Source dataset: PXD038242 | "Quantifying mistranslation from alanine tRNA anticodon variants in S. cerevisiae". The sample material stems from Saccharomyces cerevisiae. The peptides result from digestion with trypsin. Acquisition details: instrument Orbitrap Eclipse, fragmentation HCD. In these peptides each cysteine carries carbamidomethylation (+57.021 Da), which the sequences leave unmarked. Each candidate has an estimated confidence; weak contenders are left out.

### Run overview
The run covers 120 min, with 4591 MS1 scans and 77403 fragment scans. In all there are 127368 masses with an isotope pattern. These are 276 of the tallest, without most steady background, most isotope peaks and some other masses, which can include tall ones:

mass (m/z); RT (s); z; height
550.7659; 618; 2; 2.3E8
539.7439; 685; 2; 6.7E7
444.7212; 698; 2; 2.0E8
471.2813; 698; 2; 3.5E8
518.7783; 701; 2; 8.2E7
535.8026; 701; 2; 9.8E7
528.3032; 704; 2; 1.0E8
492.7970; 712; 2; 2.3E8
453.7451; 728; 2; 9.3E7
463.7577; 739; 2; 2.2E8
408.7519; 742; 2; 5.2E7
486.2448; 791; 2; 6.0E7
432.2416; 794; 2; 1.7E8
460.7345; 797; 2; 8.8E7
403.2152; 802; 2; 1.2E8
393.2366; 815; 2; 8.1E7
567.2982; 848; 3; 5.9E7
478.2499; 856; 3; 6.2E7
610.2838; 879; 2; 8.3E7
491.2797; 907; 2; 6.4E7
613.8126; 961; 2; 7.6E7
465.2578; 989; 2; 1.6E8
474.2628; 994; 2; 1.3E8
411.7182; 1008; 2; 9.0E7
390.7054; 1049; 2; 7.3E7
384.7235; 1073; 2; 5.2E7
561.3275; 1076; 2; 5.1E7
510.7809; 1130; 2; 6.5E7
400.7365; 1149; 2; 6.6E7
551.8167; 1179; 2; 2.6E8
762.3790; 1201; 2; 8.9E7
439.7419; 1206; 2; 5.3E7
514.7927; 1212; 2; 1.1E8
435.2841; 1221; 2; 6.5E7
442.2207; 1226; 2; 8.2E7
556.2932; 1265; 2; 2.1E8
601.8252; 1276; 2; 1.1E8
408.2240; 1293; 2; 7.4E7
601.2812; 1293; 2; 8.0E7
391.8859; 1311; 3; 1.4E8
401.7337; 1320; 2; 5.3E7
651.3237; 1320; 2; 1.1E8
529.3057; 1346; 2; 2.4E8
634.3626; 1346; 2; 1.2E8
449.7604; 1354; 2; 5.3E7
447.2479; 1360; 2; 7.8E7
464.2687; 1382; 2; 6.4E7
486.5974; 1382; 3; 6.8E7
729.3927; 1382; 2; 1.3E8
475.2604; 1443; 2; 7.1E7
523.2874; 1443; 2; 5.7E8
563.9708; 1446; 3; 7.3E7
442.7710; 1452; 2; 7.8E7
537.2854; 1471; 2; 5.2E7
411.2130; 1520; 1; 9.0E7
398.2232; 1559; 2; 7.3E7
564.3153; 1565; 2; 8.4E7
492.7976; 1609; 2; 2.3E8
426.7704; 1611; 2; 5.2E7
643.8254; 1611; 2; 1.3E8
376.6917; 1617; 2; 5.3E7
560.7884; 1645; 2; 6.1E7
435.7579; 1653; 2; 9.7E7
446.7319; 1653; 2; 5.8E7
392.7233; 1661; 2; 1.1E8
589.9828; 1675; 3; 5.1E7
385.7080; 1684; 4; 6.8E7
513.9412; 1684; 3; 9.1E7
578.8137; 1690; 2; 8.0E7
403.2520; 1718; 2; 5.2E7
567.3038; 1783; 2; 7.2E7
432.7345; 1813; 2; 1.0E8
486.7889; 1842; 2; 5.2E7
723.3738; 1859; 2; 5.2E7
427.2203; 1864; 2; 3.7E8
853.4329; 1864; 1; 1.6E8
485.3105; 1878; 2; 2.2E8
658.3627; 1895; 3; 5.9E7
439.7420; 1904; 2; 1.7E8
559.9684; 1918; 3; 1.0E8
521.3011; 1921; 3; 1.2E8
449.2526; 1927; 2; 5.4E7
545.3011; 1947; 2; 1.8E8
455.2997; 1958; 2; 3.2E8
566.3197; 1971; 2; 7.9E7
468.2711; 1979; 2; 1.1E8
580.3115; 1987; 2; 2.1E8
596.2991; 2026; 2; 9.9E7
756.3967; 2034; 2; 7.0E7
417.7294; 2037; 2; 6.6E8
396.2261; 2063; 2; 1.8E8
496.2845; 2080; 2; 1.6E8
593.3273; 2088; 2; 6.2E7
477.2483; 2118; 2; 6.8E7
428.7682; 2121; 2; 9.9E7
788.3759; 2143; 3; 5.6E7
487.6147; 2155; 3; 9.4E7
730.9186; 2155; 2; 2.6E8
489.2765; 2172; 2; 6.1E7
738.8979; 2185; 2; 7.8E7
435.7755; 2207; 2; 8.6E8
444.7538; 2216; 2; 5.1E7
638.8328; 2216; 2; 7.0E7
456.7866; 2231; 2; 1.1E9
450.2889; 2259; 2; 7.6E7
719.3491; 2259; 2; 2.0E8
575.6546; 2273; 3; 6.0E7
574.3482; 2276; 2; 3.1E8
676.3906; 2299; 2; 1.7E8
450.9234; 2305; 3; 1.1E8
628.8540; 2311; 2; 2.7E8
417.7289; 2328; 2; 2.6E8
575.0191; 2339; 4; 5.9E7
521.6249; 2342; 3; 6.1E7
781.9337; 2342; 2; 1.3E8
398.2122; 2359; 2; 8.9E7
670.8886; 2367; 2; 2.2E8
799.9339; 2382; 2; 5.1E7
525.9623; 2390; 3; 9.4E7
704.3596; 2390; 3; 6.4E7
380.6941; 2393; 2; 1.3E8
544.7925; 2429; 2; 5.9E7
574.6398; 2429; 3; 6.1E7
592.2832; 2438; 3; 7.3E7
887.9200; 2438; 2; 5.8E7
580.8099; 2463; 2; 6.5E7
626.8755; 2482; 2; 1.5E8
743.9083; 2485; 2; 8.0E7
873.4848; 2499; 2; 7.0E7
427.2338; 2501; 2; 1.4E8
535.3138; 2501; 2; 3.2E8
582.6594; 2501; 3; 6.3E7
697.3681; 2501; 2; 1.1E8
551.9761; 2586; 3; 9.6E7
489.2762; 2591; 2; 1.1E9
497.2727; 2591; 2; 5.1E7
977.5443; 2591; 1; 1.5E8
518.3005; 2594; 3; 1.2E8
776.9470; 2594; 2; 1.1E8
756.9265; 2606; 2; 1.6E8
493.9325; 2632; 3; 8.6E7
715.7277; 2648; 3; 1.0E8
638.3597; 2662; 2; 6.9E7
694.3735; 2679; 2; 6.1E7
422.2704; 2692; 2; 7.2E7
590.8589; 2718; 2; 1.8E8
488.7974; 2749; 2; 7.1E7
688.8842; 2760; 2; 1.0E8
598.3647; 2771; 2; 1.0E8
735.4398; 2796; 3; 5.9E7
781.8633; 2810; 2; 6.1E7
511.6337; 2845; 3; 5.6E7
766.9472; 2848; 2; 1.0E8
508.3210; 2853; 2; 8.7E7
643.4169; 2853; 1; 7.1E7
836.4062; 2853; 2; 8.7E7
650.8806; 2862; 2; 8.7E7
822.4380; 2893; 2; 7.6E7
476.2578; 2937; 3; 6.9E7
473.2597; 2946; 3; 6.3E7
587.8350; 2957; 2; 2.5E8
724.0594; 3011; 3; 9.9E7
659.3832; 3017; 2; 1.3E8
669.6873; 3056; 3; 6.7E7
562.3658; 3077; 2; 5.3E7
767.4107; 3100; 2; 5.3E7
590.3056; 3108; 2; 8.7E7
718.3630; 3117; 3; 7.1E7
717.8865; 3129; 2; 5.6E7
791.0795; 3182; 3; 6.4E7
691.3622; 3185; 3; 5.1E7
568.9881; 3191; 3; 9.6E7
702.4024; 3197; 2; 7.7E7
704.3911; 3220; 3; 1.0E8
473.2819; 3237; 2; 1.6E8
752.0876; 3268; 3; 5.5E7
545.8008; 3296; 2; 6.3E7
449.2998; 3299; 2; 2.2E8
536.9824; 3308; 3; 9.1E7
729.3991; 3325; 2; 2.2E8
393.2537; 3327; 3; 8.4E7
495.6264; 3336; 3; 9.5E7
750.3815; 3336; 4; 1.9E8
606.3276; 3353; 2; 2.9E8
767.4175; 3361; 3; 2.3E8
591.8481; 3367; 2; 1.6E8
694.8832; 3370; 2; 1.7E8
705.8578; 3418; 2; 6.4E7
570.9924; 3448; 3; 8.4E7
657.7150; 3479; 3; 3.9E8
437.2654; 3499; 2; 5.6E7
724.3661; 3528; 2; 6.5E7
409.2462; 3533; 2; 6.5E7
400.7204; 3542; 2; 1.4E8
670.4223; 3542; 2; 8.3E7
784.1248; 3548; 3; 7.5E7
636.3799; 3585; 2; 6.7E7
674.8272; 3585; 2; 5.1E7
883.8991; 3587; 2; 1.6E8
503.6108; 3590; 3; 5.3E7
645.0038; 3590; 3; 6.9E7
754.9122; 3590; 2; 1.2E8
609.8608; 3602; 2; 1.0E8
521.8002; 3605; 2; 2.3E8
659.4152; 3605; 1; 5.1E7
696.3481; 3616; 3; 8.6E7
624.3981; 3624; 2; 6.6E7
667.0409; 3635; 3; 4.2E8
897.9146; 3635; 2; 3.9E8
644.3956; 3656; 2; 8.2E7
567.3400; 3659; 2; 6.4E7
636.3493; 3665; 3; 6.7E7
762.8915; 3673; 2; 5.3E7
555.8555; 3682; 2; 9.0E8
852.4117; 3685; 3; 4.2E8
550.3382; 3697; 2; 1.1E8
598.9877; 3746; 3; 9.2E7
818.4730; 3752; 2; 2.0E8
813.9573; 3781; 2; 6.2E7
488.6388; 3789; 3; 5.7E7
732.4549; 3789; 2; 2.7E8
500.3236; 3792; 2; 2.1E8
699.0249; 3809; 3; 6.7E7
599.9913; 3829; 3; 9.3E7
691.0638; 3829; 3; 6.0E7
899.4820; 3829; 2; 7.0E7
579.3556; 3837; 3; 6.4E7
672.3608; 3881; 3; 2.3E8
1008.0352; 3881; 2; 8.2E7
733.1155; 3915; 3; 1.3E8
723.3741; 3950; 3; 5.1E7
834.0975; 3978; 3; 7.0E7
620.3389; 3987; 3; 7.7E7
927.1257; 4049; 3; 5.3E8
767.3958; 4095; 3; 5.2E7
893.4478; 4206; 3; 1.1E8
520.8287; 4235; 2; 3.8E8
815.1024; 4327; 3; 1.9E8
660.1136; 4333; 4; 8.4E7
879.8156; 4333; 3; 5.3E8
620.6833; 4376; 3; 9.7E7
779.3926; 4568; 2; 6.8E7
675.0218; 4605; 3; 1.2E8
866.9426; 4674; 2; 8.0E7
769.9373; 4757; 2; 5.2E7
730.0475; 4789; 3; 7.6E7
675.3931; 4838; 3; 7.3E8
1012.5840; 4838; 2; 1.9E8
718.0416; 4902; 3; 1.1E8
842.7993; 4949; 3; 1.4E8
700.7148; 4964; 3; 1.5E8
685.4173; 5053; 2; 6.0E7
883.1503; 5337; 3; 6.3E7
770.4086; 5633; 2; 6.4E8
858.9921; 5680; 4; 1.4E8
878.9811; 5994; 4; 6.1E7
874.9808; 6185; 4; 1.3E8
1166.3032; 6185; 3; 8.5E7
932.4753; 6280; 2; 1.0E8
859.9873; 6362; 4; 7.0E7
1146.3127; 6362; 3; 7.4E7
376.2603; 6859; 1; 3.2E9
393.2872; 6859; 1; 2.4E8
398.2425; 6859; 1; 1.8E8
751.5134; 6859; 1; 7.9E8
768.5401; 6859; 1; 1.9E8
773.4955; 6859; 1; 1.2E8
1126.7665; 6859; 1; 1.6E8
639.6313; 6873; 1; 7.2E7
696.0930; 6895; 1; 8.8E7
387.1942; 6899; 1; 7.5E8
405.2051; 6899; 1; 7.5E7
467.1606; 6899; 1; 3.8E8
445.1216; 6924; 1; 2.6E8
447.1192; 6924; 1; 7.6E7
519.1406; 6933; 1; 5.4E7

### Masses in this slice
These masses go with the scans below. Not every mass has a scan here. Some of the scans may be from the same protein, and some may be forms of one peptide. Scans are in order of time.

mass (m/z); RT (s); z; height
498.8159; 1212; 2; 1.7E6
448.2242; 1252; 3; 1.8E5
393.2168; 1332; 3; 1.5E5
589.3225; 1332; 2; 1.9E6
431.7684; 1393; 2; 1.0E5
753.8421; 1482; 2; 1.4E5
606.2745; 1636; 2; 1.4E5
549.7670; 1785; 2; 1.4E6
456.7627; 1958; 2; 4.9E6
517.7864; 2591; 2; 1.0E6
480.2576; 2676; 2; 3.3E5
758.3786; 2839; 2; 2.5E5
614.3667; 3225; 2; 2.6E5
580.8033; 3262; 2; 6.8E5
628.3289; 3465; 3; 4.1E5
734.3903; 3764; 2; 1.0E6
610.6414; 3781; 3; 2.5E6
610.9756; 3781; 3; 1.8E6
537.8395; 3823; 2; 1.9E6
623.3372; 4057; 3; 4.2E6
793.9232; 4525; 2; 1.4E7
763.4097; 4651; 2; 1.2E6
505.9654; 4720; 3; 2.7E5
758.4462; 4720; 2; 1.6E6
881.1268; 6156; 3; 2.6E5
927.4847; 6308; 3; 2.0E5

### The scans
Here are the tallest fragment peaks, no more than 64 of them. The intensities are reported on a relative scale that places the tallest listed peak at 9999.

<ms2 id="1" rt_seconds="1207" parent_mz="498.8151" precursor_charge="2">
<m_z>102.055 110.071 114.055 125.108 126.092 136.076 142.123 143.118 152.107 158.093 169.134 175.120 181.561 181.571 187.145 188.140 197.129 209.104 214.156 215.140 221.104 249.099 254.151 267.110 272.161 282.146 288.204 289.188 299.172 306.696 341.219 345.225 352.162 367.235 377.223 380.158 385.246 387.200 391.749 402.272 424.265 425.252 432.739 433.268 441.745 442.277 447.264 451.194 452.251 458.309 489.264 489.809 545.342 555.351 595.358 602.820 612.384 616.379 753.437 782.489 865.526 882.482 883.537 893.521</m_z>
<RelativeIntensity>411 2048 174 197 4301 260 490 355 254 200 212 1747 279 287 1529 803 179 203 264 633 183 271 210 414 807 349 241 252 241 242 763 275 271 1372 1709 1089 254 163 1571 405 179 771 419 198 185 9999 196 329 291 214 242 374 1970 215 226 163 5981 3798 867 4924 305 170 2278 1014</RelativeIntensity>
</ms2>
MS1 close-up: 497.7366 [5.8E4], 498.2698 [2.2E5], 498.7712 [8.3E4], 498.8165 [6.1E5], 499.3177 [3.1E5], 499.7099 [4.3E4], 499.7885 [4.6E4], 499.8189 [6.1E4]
Sequence: LTK[Acetyl]K[Acetyl]PK[Acetyl]R (confidence 90%)
Annotated peaks:
- y1+, 175.120
- y2+, 345.225
- y3+, 442.277
- y4+, 612.384
- y4++, 306.696
- y5+, 782.489
- y5++, 391.749
- y6+, 883.537
- b2+, 215.140
- b3+, 385.246
- b4+, 555.351
- y1-NH3+, 158.093
- y3-H2O+, 424.265
- y3-NH3+, 425.252
- y4-NH3+, 595.358
- y6-H2O+, 865.526
- y6-H2O++, 433.268
- b2-H2O+, 197.129
- b3-H2O+, 367.235
- a2+, 187.145
- precursor-H2O++, 489.809
- internal-TK[Acetyl]-H2O, 254.151
- internal-TK[Acetyl], 272.161
- internal-K[Acetyl]K[Acetyl], 341.219
- Imm-K(ac)-NH3, 126.092
- Imm-K(ac), 143.118

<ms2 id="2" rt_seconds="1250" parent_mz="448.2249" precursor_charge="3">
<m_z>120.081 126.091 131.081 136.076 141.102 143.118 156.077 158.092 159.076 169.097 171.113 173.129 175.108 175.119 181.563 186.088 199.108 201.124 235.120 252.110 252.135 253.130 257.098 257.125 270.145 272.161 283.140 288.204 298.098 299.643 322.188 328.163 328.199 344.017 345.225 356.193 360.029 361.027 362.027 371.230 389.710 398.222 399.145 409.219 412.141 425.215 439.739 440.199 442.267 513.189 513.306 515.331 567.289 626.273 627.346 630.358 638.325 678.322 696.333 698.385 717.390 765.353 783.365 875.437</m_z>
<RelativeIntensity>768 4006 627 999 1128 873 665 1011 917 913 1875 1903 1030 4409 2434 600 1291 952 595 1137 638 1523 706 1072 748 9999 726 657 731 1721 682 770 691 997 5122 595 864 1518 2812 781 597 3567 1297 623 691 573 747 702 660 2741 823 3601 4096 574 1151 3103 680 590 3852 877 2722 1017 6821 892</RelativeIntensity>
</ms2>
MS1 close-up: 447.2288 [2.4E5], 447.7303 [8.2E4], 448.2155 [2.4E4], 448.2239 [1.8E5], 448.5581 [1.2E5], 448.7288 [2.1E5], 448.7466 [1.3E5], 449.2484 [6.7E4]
Sequence: TCHNLSDK[Acetyl]GIR (confidence 99%)
Annotated peaks:
- y1+, 175.119
- y2+, 288.204
- y3+, 345.225
- y4+, 515.331
- y5+, 630.358
- y6+, 717.390
- b3+, 399.145
- b4+, 513.189
- b4++, 257.098
- b5+, 626.273
- y1-NH3+, 158.092
- y3-NH3+, 328.199
- internal-CHN, 412.141
- Imm-K(ac)-NH3, 126.091
- Imm-K(ac), 143.118

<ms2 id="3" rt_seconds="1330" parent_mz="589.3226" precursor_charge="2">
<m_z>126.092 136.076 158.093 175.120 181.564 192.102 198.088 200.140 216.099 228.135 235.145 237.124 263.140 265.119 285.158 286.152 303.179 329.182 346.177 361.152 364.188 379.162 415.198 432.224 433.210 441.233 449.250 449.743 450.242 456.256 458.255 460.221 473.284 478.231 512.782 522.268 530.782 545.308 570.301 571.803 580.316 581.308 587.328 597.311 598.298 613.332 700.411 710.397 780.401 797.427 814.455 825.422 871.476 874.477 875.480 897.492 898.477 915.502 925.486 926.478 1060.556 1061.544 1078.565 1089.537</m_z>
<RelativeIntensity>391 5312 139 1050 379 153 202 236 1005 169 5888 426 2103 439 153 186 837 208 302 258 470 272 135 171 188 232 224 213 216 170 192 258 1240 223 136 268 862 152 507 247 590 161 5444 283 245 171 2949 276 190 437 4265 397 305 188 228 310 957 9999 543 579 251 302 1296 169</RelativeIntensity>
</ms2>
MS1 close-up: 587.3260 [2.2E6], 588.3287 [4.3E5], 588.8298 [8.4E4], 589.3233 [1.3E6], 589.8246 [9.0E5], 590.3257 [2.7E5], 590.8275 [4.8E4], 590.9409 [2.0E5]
Sequence: VYTNINK[Acetyl]QR (confidence 99%)
Annotated peaks:
- y1+, 175.120
- y2+, 303.179
- y3+, 473.284
- y4+, 587.328
- y5+, 700.411
- y6+, 814.455
- y7+, 915.502
- y7++, 458.255
- y8+, 1078.565
- b2+, 263.140
- b3+, 364.188
- b4+, 478.231
- y1-NH3+, 158.093
- y2-NH3+, 286.152
- y3-NH3+, 456.256
- y4-NH3+, 570.301
- y6-NH3+, 797.427
- y7-H2O+, 897.492
- y7-NH3+, 898.477
- y7-H2O++, 449.250
- y7-NH3++, 449.743
- y8-H2O+, 1060.556
- y8-NH3+, 1061.544
- y8-H2O++, 530.782
- b3-H2O+, 346.177
- b4-H2O+, 460.221
- a2+, 235.145
- precursor-H2O++, 580.316
- internal-TN-H2O, 198.088
- internal-NI-CO, 200.140
- internal-TN, 216.099
- internal-NI, 228.135
- internal-YT-CO, 237.124
- internal-YT, 265.119
- internal-NK[Acetyl], 285.158
- internal-TNI, 329.182
- internal-YTN-H2O, 361.152
- internal-YTN, 379.162
- Imm-K(ac)-NH3, 126.092
- Imm-Y, 136.076
- y7-NH3++ isotope, 450.242

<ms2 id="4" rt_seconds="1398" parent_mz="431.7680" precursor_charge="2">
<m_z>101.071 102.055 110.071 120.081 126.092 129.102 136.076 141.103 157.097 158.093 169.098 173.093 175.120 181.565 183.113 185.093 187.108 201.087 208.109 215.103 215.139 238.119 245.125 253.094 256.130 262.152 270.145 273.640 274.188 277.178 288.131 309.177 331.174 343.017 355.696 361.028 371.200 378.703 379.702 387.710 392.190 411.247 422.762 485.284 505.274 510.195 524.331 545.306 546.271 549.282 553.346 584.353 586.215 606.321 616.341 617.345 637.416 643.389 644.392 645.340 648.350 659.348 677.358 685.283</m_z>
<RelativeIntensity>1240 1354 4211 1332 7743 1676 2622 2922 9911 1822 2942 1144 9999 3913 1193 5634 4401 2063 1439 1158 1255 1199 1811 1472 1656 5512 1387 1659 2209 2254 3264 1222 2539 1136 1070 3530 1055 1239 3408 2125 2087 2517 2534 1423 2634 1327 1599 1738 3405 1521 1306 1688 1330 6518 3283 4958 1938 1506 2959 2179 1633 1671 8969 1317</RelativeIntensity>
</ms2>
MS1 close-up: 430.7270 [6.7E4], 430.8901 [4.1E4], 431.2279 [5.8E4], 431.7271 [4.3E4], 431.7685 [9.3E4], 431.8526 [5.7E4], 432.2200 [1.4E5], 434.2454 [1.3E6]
Sequence: QPLLHVR (confidence 98%)
Annotated peaks:
- y1+, 175.120
- y2+, 274.188
- y3+, 411.247
- y4+, 524.331
- y5+, 637.416
- y1-NH3+, 158.093
- b2-H2O+, 208.109
- a1+, 101.071
- precursor-H2O++, 422.762
- Imm-H, 110.071

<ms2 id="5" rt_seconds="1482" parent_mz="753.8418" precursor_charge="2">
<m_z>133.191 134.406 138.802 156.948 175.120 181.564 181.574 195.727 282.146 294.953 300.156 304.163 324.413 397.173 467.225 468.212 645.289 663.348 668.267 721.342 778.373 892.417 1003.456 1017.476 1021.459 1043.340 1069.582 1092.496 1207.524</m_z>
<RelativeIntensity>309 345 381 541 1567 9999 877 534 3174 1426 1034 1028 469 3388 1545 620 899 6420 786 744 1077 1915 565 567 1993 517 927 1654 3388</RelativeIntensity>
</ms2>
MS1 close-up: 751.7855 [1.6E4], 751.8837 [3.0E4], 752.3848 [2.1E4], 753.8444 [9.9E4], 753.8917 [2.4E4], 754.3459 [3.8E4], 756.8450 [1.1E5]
Sequence: EK[Acetyl]DAENDPVYER (confidence 98%)
Annotated peaks:
- y1+, 175.120
- y2+, 304.163
- y3+, 467.225
- y5+, 663.348
- y6+, 778.373
- y7+, 892.417
- y8+, 1021.459
- y9+, 1092.496
- y10+, 1207.524
- b2+, 300.156
- y8-H2O+, 1003.456
- b2-H2O+, 282.146
- b3-H2O+, 397.173
- b4-H2O+, 468.212

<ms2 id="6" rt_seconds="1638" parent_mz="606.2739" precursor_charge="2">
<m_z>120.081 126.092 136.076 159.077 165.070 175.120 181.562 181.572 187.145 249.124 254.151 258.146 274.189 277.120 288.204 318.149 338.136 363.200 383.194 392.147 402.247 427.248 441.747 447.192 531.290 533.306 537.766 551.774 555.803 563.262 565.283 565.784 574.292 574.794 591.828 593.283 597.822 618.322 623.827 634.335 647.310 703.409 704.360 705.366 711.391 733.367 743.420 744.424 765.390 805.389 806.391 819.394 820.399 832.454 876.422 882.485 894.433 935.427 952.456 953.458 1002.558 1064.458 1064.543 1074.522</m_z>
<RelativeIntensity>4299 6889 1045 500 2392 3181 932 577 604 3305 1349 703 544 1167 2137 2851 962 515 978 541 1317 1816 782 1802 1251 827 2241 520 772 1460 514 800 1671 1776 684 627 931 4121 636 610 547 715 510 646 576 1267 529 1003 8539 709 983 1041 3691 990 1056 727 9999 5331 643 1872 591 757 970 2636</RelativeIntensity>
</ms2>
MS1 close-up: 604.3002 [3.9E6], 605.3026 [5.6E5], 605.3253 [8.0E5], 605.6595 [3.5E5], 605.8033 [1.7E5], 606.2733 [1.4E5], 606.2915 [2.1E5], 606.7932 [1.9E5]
Sequence: FEDSK[Acetyl]CDIR (confidence 99%)
Annotated peaks:
- y1+, 175.120
- y2+, 288.204
- y4+, 563.262
- y5+, 733.367
- y6+, 820.399
- y7+, 935.427
- b2+, 277.120
- b3+, 392.147
- a2+, 249.124
- Imm-F, 120.081
- Imm-K(ac)-NH3, 126.092

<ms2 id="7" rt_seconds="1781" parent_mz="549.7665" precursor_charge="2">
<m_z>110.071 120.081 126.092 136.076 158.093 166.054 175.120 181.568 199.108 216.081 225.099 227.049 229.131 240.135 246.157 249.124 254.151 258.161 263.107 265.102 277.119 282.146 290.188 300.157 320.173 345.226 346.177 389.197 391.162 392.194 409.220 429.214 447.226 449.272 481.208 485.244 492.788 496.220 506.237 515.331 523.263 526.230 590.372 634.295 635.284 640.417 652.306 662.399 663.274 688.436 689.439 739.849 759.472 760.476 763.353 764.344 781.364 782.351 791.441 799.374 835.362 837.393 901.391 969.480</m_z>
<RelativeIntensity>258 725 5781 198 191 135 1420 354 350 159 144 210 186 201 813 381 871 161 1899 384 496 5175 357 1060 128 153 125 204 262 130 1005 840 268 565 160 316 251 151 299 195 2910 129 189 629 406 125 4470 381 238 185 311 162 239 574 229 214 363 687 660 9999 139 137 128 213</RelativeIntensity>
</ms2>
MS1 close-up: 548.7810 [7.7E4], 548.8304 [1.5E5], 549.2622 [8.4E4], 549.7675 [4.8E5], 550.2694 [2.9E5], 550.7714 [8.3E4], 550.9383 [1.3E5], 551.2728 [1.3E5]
Sequence: EK[Acetyl]FENYAR (confidence 99%)
Annotated peaks:
- y1+, 175.120
- y2+, 246.157
- y3+, 409.220
- y4+, 523.263
- y5+, 652.306
- y6+, 799.374
- y7+, 969.480
- y7++, 485.244
- b2+, 300.157
- b3+, 447.226
- y1-NH3+, 158.093
- y2-NH3+, 229.131
- y3-NH3+, 392.194
- y4-NH3+, 506.237
- y5-H2O+, 634.295
- y5-NH3+, 635.284
- y6-H2O+, 781.364
- y6-NH3+, 782.351
- b2-H2O+, 282.146
- b3-H2O+, 429.214
- b6-H2O+, 835.362
- internal-FE-CO, 249.124
- internal-FE, 277.119
- internal-FEN, 391.162
- Imm-F, 120.081
- Imm-K(ac)-NH3, 126.092
- Imm-Y, 136.076

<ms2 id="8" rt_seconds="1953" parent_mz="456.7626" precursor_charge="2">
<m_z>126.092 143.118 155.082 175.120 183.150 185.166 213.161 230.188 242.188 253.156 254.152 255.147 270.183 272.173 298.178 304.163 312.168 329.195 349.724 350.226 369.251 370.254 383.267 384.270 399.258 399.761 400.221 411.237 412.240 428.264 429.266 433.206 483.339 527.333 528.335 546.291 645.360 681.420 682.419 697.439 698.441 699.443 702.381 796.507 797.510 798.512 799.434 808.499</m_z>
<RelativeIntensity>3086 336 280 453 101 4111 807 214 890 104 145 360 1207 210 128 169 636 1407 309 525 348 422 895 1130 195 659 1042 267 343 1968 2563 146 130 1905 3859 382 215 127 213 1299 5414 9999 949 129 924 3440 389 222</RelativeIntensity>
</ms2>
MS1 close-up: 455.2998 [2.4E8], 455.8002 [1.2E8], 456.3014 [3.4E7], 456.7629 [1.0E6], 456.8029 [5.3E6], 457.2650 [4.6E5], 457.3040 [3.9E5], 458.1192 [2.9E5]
Sequence: IPGVIEER (confidence 90%)
Annotated peaks:
- y1+, 175.120
- y2+, 304.163
- y3+, 433.206
- y4+, 546.291
- y5+, 645.360
- y6+, 702.381
- y7+, 799.434
- y7++, 400.221
- a2+, 183.150

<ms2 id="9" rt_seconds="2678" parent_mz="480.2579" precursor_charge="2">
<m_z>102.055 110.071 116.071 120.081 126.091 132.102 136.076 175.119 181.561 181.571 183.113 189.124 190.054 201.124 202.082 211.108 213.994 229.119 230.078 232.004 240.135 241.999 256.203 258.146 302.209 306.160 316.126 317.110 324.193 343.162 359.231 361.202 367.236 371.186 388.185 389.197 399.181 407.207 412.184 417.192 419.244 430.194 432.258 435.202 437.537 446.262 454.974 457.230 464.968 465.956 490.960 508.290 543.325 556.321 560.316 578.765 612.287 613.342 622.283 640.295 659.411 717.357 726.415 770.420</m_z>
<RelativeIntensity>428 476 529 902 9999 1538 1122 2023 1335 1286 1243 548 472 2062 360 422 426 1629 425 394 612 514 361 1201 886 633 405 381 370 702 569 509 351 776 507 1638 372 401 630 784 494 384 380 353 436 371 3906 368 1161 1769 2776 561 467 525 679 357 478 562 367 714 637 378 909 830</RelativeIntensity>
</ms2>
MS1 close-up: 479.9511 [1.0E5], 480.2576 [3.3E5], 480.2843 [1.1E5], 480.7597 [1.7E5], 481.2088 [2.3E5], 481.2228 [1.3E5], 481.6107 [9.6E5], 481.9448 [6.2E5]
Sequence: EVIDNSK[Acetyl]L (confidence 75%)
Annotated peaks:
- y1+, 132.102
- y2+, 302.209
- b2+, 229.119
- b4+, 457.230
- b2-H2O+, 211.108
- b3-H2O+, 324.193
- b6-H2O+, 640.295
- a1+, 102.055
- a2+, 201.124
- Imm-K(ac)-NH3, 126.091

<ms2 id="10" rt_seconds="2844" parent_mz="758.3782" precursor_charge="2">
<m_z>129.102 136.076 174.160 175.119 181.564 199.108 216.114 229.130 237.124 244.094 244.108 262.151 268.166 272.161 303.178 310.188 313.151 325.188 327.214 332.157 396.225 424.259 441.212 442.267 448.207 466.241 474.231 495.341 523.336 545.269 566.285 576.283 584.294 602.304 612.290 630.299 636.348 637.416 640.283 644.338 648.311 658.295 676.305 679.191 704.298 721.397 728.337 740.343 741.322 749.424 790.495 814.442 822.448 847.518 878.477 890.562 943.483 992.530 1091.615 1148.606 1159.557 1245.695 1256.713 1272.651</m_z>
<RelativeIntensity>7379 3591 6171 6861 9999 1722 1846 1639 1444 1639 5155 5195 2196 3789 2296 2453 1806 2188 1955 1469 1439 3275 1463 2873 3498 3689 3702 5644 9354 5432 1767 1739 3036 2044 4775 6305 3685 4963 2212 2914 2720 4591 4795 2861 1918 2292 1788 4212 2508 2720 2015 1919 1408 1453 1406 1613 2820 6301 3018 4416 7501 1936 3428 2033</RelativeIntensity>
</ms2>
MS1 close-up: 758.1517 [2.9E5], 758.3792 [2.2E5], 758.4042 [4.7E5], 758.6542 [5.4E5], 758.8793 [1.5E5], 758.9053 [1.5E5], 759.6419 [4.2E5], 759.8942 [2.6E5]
Sequence: GWISEEK[Acetyl]VAPDSR (confidence 99%)
Annotated peaks:
- y1+, 175.119
- y2+, 262.151
- y4+, 474.231
- y5+, 545.269
- y6+, 644.338
- y7+, 814.442
- y8+, 943.483
- y10+, 1159.557
- y11+, 1272.651
- b2+, 244.108
- a2+, 216.114
- internal-VAP, 268.166

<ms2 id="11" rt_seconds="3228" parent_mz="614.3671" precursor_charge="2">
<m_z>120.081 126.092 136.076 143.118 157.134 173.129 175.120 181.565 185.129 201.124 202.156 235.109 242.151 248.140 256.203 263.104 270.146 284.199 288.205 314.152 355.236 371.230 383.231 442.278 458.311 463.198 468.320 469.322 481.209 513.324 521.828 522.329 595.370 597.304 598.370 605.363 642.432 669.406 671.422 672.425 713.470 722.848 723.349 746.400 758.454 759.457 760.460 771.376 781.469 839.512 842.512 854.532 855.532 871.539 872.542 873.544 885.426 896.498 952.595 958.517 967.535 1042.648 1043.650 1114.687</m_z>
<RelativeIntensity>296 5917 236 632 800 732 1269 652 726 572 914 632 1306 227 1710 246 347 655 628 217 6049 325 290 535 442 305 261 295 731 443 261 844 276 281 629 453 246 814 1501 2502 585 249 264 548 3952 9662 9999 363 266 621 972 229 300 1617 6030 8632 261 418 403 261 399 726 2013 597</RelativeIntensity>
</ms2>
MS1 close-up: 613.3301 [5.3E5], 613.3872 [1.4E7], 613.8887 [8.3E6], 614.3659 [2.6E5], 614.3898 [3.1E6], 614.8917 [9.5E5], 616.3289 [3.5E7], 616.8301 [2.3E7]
Sequence: QFIK[Acetyl]AGVPIGR (confidence 70%)
Annotated peaks:
- y1+, 175.120
- y4+, 442.278
- y6+, 598.370
- y7+, 669.406
- y8+, 839.512
- y9+, 952.595
- a2+, 248.140
- precursor-H2O++, 605.363
- Imm-F, 120.081
- Imm-K(ac)-NH3, 126.092
- Imm-K(ac), 143.118
Likely interfering peptide: DFADSVGHIIR, charge 2, m/z 615.32; its peaks: b2+ 263.104, y2+ 288.205, y5+ 595.370, y7+ 781.469, y8+ 896.498, y9+ 967.535

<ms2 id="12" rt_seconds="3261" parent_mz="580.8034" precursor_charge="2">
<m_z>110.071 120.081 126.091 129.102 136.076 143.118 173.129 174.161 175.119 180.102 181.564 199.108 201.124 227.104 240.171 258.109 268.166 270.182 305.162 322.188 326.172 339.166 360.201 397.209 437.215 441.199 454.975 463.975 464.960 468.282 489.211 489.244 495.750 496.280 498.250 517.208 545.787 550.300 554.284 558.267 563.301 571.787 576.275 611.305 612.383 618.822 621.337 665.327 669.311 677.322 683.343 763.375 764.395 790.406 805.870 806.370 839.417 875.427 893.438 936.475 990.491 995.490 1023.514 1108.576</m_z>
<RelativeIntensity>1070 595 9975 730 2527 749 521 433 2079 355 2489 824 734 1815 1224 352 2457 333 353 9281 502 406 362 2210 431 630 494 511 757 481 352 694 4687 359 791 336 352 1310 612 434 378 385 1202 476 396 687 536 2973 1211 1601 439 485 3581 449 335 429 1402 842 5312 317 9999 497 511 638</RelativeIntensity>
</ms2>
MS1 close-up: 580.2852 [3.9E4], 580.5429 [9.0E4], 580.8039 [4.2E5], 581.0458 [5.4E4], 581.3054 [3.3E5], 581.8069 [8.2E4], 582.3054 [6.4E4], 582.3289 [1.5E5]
Sequence: K[Acetyl]PEVDLDFR (confidence 99%)
Annotated peaks:
- y1+, 175.119
- y2+, 322.188
- y3+, 437.215
- y4+, 550.300
- y5+, 665.327
- y6+, 764.395
- y7+, 893.438
- y8+, 990.491
- y8++, 495.750
- b2+, 268.166
- b3+, 397.209
- b4+, 496.280
- b5+, 611.305
- b7+, 839.417
- y2-NH3+, 305.162
- y7-H2O+, 875.427
- a1+, 143.118
- a2+, 240.171
- a4+, 468.282
- internal-PE-CO, 199.108
- internal-PE, 227.104
- internal-PEV, 326.172
- internal-PEVD, 441.199
- internal-PEVDL, 554.284
- internal-PEVDLD, 669.311
- Imm-F, 120.081
- Imm-K(ac)-NH3, 126.091
Likely interfering peptide: TGHIRDDISIQEYLTSEANR, charge 4, m/z 580.29; its peaks: y3+ 360.201, y4+ 489.244, y5+ 576.275, y6+ 677.322, y7+ 790.406, b9+ 995.490, b10+ 1108.576

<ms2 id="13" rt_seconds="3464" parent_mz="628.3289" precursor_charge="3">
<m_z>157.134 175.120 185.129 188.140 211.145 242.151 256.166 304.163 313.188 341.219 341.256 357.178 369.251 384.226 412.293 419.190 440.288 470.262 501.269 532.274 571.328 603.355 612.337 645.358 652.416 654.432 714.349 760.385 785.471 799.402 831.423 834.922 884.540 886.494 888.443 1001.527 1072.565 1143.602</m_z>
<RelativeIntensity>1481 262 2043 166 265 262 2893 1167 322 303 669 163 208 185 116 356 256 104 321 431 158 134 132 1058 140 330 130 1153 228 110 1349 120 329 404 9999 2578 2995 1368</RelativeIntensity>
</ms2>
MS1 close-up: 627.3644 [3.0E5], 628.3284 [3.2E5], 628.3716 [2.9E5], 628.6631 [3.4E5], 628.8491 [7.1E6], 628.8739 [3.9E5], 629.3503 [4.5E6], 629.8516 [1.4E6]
Sequence: LTAK[Acetyl]EAM[Oxidation]GHPWFAPIR (confidence 90%)
Annotated peaks:
- y1+, 175.120
- y7+, 886.494
- y13++, 799.402
- y14++, 834.922
- b12++, 714.349
- y9-NH3++, 532.274

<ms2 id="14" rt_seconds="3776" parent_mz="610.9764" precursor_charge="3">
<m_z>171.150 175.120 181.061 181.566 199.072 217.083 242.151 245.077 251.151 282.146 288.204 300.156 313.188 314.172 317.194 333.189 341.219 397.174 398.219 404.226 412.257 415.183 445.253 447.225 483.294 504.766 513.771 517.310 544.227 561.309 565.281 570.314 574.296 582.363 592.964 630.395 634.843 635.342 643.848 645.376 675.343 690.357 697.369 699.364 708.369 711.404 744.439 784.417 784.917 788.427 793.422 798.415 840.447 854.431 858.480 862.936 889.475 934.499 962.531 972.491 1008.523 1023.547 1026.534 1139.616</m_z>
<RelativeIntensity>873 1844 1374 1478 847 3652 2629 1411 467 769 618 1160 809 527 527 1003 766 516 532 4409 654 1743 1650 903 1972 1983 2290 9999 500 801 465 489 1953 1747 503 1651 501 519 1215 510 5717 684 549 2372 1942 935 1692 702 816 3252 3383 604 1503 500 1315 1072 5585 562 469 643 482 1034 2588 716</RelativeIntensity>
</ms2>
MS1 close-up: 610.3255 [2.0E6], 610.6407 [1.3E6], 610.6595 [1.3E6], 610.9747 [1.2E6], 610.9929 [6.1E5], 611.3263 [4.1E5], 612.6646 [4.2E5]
Sequence: DEK[Acetyl]EFLHTITEQAAR picked at isotope +1 (confidence 99%)
Annotated peaks:
- y1+, 175.120
- y3+, 317.194
- y4+, 445.253
- y5+, 574.296
- y6+, 675.343
- y7+, 788.427
- y8+, 889.475
- y9+, 1026.534
- y9++, 513.771
- y10+, 1139.616
- y10++, 570.314
- y11++, 643.848
- y12++, 708.369
- y13++, 793.422
- b2+, 245.077
- b3+, 415.183
- b4+, 544.227
- y9-H2O+, 1008.523
- y9-H2O++, 504.766
- y10-H2O++, 561.309
- y11-H2O++, 634.843
- y12-H2O++, 699.364
- y13-H2O++, 784.417
- b3-H2O+, 397.174
- a2+, 217.083
- internal-LH, 251.151
- internal-EK[Acetyl]-H2O, 282.146
- internal-EK[Acetyl], 300.156
- internal-FLH, 398.219
- internal-K[Acetyl]EF, 447.225
- y11-H2O++ isotope, 635.342
- y13-H2O++ isotope, 784.917

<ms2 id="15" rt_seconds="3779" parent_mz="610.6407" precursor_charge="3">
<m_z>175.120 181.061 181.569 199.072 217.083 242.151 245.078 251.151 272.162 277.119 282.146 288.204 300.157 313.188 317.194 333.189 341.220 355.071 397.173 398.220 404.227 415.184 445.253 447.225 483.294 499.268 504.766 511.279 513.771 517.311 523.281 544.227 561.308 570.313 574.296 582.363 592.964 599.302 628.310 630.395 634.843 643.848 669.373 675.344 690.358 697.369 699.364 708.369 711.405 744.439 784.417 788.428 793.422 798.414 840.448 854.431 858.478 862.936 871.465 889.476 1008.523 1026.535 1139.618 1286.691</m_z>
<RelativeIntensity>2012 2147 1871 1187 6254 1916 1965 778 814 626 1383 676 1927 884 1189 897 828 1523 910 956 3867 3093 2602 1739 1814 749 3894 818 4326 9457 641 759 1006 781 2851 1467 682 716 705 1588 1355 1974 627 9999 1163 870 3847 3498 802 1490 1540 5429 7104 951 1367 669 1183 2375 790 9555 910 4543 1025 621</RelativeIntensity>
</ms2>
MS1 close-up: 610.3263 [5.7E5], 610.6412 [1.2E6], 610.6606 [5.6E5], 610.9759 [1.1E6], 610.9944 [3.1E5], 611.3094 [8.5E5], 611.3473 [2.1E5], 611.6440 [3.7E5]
Sequence: DEK[Acetyl]EFLHTITEQAAR (confidence 99%)
Annotated peaks:
- y1+, 175.120
- y3+, 317.194
- y4+, 445.253
- y5+, 574.296
- y6+, 675.344
- y7+, 788.428
- y8+, 889.476
- y9+, 1026.535
- y9++, 513.771
- y10+, 1139.618
- y10++, 570.313
- y11+, 1286.691
- y11++, 643.848
- y12++, 708.369
- y13++, 793.422
- b2+, 245.078
- b3+, 415.184
- b4+, 544.227
- y8-H2O+, 871.465
- y9-H2O+, 1008.523
- y9-H2O++, 504.766
- y10-H2O++, 561.308
- y11-H2O++, 634.843
- y12-H2O++, 699.364
- y13-H2O++, 784.417
- b3-H2O+, 397.173
- a2+, 217.083
- internal-LH, 251.151
- internal-EK[Acetyl]-CO, 272.162
- internal-EF, 277.119
- internal-EK[Acetyl]-H2O, 282.146
- internal-EK[Acetyl], 300.157
- internal-FLH, 398.220
- internal-K[Acetyl]EF, 447.225
- internal-FLHT, 499.268

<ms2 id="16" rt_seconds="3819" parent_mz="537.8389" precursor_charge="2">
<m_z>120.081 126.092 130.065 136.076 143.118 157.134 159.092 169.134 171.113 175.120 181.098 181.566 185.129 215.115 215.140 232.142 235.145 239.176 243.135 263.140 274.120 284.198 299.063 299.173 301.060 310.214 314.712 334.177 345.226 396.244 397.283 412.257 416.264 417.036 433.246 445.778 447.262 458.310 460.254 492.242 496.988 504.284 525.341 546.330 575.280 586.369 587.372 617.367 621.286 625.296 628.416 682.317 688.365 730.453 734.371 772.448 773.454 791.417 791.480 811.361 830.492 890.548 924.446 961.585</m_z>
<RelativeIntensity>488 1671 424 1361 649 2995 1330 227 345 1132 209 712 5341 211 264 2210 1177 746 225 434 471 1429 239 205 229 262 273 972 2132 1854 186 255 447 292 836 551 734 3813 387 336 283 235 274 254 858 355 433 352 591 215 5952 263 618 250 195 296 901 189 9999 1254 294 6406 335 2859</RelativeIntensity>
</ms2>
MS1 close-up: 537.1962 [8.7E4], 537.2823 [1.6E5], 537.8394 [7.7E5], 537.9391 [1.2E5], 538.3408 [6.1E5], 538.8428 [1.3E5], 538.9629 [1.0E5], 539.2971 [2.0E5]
Sequence: LAVYK[Acetyl]LIGR (confidence 99%)
Annotated peaks:
- y1+, 175.120
- y2+, 232.142
- y3+, 345.226
- y4+, 458.310
- y5+, 628.416
- y5++, 314.712
- y6+, 791.480
- y6++, 396.244
- y7+, 890.548
- y7++, 445.778
- y8+, 961.585
- b2+, 185.129
- b3+, 284.198
- b4+, 447.262
- b5+, 617.367
- b6+, 730.453
- y2-NH3+, 215.115
- a2+, 157.134
- internal-AV, 171.113
- internal-VY-CO, 235.145
- internal-VY, 263.140
- internal-YK[Acetyl], 334.177
- internal-K[Acetyl]LI, 397.283
- internal-VYK[Acetyl], 433.246
- internal-AVYK[Acetyl], 504.284
- internal-VYK[Acetyl]L, 546.330
- Imm-K(ac)-NH3, 126.092
- Imm-Y, 136.076
- Imm-K(ac), 143.118

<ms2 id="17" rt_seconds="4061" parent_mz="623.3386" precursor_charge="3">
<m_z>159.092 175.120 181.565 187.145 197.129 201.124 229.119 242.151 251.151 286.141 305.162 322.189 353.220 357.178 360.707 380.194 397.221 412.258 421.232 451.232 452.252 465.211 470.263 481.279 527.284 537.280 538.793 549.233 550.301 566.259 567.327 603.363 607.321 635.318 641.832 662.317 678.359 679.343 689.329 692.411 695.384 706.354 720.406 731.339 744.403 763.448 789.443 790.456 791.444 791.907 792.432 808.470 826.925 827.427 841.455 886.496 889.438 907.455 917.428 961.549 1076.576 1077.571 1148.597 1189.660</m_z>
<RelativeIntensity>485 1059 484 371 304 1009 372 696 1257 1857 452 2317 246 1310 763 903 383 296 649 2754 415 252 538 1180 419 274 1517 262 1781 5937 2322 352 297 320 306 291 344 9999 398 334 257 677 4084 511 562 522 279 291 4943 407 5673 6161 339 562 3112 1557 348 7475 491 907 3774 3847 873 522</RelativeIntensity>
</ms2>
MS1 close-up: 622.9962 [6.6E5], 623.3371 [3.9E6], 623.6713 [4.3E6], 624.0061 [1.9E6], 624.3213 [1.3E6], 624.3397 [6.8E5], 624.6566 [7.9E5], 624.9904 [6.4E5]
Sequence: LTAK[Acetyl]EAMGHPWFAPIR picked at isotope +1 (confidence 55%)
Annotated peaks:
- y1+, 175.120
- y5+, 603.363
- y6+, 789.443
- y7+, 886.496
- y11++, 641.832
- y14++, 826.925
- b12++, 706.354
- b2-H2O+, 197.129
- a2+, 187.145
- Imm-W, 159.092
- y14++ isotope, 827.427

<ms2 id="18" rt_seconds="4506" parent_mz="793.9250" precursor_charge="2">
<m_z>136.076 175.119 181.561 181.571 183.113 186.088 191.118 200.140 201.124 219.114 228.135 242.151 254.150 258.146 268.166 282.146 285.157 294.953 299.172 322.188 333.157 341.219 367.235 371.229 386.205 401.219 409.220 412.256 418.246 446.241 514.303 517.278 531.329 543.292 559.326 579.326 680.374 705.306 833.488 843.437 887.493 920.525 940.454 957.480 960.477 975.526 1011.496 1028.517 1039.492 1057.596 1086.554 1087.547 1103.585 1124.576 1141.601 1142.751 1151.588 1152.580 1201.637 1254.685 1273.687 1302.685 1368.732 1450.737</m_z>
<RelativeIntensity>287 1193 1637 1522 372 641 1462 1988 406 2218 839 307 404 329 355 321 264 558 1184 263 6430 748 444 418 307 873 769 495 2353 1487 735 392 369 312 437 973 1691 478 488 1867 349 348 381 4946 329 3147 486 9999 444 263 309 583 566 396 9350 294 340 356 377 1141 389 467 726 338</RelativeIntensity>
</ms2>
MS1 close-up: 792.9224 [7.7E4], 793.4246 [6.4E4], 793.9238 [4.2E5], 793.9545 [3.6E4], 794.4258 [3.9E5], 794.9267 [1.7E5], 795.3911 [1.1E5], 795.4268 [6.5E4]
Sequence: FANILANYTK[Acetyl]SFR (confidence 99%)
Annotated peaks:
- y1+, 175.119
- y2+, 322.188
- y3+, 409.220
- y4+, 579.326
- y5+, 680.374
- y6+, 843.437
- y7+, 957.480
- y8+, 1028.517
- y9+, 1141.601
- y10+, 1254.685
- y11+, 1368.732
- b2+, 219.114
- b3+, 333.157
- b4+, 446.241
- b5+, 559.326
- y7-NH3+, 940.454
- y8-NH3+, 1011.496
- y9-NH3+, 1124.576
- a2+, 191.118
- a4+, 418.246
- a5+, 531.329
- internal-AN, 186.088
- internal-NI-CO, 200.140
- internal-NI, 228.135
- internal-K[Acetyl]S, 258.146
- internal-ANI, 299.172
- internal-NIL, 341.219
- internal-ANIL, 412.256
- Imm-Y, 136.076
Likely interfering peptide: LSLGLQPGELQYLR, charge 2, m/z 793.95; its peaks: b2+ 201.124, b4+ 371.229, y8+ 975.526, y9+ 1103.585, y11+ 1273.687

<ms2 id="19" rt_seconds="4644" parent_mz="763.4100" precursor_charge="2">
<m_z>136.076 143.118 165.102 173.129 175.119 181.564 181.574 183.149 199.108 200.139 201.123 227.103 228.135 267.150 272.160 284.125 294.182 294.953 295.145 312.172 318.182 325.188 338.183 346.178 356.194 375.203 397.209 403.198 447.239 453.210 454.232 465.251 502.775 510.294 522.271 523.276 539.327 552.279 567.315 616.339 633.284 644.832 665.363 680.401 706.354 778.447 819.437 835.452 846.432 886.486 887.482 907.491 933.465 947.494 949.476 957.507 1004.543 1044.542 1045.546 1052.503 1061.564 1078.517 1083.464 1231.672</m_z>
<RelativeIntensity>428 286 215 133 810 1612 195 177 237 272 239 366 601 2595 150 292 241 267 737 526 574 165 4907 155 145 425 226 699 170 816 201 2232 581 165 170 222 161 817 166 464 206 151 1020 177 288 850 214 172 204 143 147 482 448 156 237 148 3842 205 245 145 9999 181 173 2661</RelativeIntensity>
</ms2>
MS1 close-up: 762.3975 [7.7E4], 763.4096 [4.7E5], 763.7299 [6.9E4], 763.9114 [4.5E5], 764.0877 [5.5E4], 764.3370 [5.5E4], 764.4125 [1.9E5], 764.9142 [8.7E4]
Sequence: FFK[Acetyl]GPELLVDYR (confidence 99%)
Annotated peaks:
- y1+, 175.119
- y2+, 338.183
- y3+, 453.210
- y4+, 552.279
- y5+, 665.363
- y6+, 778.447
- y7+, 907.491
- y8+, 1004.543
- y8++, 502.775
- y9+, 1061.564
- y10+, 1231.672
- y10++, 616.339
- b2+, 295.145
- b3+, 465.251
- b4+, 522.271
- y9-NH3+, 1044.542
- b3-H2O+, 447.239
- b8-NH3+, 957.507
- a2+, 267.150
- internal-PE-CO, 199.108
- internal-K[Acetyl]G-CO, 200.139
- internal-PE, 227.103
- internal-K[Acetyl]G, 228.135
- internal-GPE, 284.125
- internal-FK[Acetyl], 318.182
- internal-K[Acetyl]GP, 325.188
- internal-FK[Acetyl]G, 375.203
- internal-GPEL, 397.209
- internal-K[Acetyl]GPE, 454.232
- Imm-Y, 136.076
- Imm-K(ac), 143.118
- y9-NH3+ isotope, 1045.546

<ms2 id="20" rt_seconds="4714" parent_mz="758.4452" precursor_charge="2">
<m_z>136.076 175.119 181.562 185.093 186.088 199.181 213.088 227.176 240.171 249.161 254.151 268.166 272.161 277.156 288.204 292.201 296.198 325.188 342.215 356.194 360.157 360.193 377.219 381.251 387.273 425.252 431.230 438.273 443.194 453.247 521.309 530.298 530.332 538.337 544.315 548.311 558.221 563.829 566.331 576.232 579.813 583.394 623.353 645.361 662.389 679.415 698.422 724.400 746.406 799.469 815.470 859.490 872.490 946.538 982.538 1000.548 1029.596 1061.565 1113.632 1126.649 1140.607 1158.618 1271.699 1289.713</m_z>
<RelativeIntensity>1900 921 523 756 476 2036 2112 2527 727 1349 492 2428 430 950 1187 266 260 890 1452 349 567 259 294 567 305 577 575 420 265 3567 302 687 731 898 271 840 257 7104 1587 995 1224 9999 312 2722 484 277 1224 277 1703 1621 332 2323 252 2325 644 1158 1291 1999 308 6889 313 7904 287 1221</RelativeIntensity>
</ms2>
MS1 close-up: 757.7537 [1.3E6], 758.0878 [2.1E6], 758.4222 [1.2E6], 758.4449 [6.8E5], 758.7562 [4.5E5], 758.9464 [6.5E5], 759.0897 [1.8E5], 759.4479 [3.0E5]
Sequence: ILYPK[Acetyl]LTDLEIR (confidence 99%)
Annotated peaks:
- y1+, 175.119
- y2+, 288.204
- y4+, 530.332
- y5+, 645.361
- y6+, 746.406
- y7+, 859.490
- y8+, 1029.596
- y9+, 1126.649
- y9++, 563.829
- y10+, 1289.713
- b2+, 227.176
- y10-H2O+, 1271.699
- b11-H2O++, 662.389
- a2+, 199.181
- internal-PK[Acetyl]L, 381.251
- internal-YPK[Acetyl], 431.230
- internal-LYPK[Acetyl], 544.315
- Imm-Y, 136.076

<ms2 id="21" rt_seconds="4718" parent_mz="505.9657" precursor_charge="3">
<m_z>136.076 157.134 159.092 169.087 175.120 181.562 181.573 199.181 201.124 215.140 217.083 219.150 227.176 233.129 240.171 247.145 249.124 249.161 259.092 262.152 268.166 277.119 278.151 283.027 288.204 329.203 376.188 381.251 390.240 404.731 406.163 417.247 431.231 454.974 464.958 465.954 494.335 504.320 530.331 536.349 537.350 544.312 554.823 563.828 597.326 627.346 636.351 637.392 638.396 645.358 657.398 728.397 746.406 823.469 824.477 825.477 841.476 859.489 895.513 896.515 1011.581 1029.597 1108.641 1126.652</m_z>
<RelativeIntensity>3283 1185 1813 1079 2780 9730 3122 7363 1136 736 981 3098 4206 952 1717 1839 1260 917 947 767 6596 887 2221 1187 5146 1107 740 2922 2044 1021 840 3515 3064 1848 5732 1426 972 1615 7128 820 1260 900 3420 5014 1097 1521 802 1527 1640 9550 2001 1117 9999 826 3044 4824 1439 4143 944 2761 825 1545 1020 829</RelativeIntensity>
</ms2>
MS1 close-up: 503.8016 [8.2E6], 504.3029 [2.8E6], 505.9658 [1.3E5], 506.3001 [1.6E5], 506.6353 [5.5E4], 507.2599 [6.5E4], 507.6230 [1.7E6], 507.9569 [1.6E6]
The same neutral mass as scan 20, at another charge and at about the same time. Recurring here: scan 20's y2+, y4+, y5+, y6+, y7+, y8+, y9+ and y9++.
Sequence: ILYPK[Acetyl]LTDLEIR (confidence 99%)
Annotated peaks:
- y1+, 175.120
- y2+, 288.204
- y3+, 417.247
- y4+, 530.331
- y5+, 645.358
- y6+, 746.406
- y7+, 859.489
- y8+, 1029.597
- y9+, 1126.652
- y9++, 563.828
- b2+, 227.176
- b3+, 390.240
- b5+, 657.398
- b5++, 329.203
- y5-H2O+, 627.346
- y6-H2O+, 728.397
- y7-H2O+, 841.476
- y8-H2O+, 1011.581
- y9-H2O+, 1108.641
- y9-H2O++, 554.823
- y10-H2O++, 636.351
- a2+, 199.181
- internal-LT, 215.140
- internal-TD, 217.083
- internal-PK[Acetyl]-CO, 240.171
- internal-PK[Acetyl], 268.166
- internal-PK[Acetyl]L, 381.251
- internal-YPK[Acetyl], 431.231
- internal-LYPK[Acetyl], 544.312
- internal-PK[Acetyl]LTD, 597.326
- Imm-Y, 136.076

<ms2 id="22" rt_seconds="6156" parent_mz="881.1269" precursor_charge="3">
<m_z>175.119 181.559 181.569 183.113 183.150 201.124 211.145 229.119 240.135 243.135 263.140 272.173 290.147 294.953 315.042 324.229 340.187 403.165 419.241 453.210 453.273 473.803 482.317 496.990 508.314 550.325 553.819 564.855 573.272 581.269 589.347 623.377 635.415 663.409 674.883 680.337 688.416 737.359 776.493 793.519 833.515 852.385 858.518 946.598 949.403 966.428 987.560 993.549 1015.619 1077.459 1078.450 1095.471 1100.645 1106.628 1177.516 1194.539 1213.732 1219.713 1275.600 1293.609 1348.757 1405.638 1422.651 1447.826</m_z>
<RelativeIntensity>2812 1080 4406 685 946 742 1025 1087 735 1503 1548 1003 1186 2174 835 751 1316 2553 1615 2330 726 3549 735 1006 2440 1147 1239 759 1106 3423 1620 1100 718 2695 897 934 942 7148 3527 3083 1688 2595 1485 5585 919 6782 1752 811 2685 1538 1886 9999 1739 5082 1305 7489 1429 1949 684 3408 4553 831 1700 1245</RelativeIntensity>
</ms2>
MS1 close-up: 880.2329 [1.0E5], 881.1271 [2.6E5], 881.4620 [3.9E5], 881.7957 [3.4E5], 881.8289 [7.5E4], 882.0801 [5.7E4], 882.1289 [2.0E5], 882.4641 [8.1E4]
Sequence: LPLPEILK[Acetyl]CLEVVENDGVQYDR (confidence 95%)
Annotated peaks:
- y1+, 175.119
- y2+, 290.147
- y3+, 453.210
- y4+, 581.269
- y5+, 680.337
- y6+, 737.359
- y7+, 852.385
- y8+, 966.428
- y9+, 1095.471
- y10+, 1194.539
- y11+, 1293.609
- y12+, 1422.651
- b2+, 211.145
- b3+, 324.229
- b5+, 550.325
- b6+, 663.409
- b7+, 776.493
- b8+, 946.598
- b8++, 473.803
- b9+, 1106.628
- b9++, 553.819
- b10+, 1219.713
- b11+, 1348.757
- b11++, 674.883
- b12+, 1447.826
- y8-NH3+, 949.403
- y9-H2O+, 1077.459
- y9-NH3+, 1078.450
- y10-NH3+, 1177.516
- y11-H2O+, 1275.600
- y12-NH3+, 1405.638
- a2+, 183.150
- a6+, 635.415
- internal-EV-CO, 201.124
- internal-EV, 229.119
- internal-EI, 243.135
- internal-LPE, 340.187
- internal-CLE, 403.165
- internal-LPEI, 453.273
- internal-K[Acetyl]CLE, 573.272
- internal-PEILK[Acetyl], 623.377

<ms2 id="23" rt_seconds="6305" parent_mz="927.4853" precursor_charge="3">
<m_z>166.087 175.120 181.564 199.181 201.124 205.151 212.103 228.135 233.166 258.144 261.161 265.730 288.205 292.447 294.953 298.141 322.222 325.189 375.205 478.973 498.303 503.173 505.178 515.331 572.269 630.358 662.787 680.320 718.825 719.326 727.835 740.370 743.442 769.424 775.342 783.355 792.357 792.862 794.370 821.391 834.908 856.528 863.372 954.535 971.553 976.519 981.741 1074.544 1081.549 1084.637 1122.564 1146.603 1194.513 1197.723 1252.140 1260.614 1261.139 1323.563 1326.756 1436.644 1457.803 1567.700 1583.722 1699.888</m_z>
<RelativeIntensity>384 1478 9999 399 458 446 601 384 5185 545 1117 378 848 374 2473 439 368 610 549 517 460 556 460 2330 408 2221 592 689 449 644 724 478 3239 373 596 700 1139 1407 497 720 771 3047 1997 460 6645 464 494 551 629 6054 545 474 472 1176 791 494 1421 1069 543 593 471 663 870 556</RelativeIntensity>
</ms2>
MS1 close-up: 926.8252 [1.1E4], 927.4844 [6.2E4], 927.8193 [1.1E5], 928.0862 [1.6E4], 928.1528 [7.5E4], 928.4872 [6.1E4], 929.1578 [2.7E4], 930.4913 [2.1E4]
Sequence: FINDGNK[Acetyl]HLSGNDEIIDLIDNLLR (confidence 99%)
Annotated peaks:
- y1+, 175.120
- y2+, 288.205
- y4+, 515.331
- y5+, 630.358
- y6+, 743.442
- y7+, 856.528
- y8+, 971.553
- y9+, 1084.637
- y10+, 1197.723
- y11+, 1326.756
- y15+, 1699.888
- b2+, 261.161
- b3+, 375.205
- b9+, 1081.549
- b13++, 727.835
- b14+, 1583.722
- b14++, 792.357
- y4-NH3+, 498.303
- y8-NH3+, 954.535
- y13-H2O++, 769.424
- y22-NH3++, 1252.140
- b13-H2O+, 1436.644
- b13-H2O++, 718.825
- b13-NH3++, 719.326
- b14-H2O++, 783.355
- a2+, 233.166
- internal-LS, 201.124
- internal-IN, 228.135
- internal-LSG, 258.144
- b14++ isotope, 792.862

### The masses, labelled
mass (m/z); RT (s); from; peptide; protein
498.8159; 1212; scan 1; LTK[Acetyl]K[Acetyl]PK[Acetyl]R; NIC96
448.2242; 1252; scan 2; TCHNLSDK[Acetyl]GIR; LDH1
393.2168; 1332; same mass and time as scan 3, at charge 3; VYTNINK[Acetyl]QR; CKA1
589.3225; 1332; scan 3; VYTNINK[Acetyl]QR; CKA1
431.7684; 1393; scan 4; QPLLHVR; NIC96
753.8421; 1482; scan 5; EK[Acetyl]DAENDPVYER; NIC96
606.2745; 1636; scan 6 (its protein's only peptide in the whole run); FEDSK[Acetyl]CDIR; RKM3 (rests on one peptide)
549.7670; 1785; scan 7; EK[Acetyl]FENYAR; NIC96
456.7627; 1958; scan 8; IPGVIEER; NIC96
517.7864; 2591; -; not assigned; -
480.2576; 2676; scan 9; EVIDNSK[Acetyl]L (uncertain); LDH1, if the peptide is right
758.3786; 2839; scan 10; GWISEEK[Acetyl]VAPDSR; SHY1
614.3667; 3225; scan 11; QFIK[Acetyl]AGVPIGR (uncertain); SHY1, if the peptide is right
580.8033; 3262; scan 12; K[Acetyl]PEVDLDFR; LDH1
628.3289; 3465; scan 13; LTAK[Acetyl]EAM[Oxidation]GHPWFAPIR; CKA1
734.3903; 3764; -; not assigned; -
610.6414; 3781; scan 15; DEK[Acetyl]EFLHTITEQAAR; NIC96
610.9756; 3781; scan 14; DEK[Acetyl]EFLHTITEQAAR picked at isotope +1; NIC96
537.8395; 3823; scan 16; LAVYK[Acetyl]LIGR; NIC96
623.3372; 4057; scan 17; LTAK[Acetyl]EAMGHPWFAPIR picked at isotope +1 (uncertain); CKA1, if the peptide is right
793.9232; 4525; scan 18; FANILANYTK[Acetyl]SFR; NIC96
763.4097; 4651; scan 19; FFK[Acetyl]GPELLVDYR; CKA1
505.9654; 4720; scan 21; ILYPK[Acetyl]LTDLEIR; CKA1
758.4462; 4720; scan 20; ILYPK[Acetyl]LTDLEIR; CKA1
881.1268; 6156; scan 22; LPLPEILK[Acetyl]CLEVVENDGVQYDR; IPI3
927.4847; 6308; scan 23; FINDGNK[Acetyl]HLSGNDEIIDLIDNLLR; CKA1

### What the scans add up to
- Scans 1, 4, 5, 7, 8, 14, 15, 16 and 18: 8 peptides of Nucleoporin NIC96 (NIC96, P34077). These scans cover residues 210-217, 409-417, 445-456, 524-530, 534-546 and 600-629 of its 839 residues.
- Scans 2 and 12: 2 peptides of Lipid droplet hydrolase 1 (LDH1, P38139). These scans cover residues 42-50 and 74-84 of its 375 residues. Scan 9 may belong here too.
- Scans 3, 13, 19, 20, 21 and 23: 5 peptides of Casein kinase II subunit alpha (CKA1, P15790). These scans cover residues 11-19, 162-173, 235-246, 322-345 and 352-367 of its 372 residues. Scan 17 may belong here too.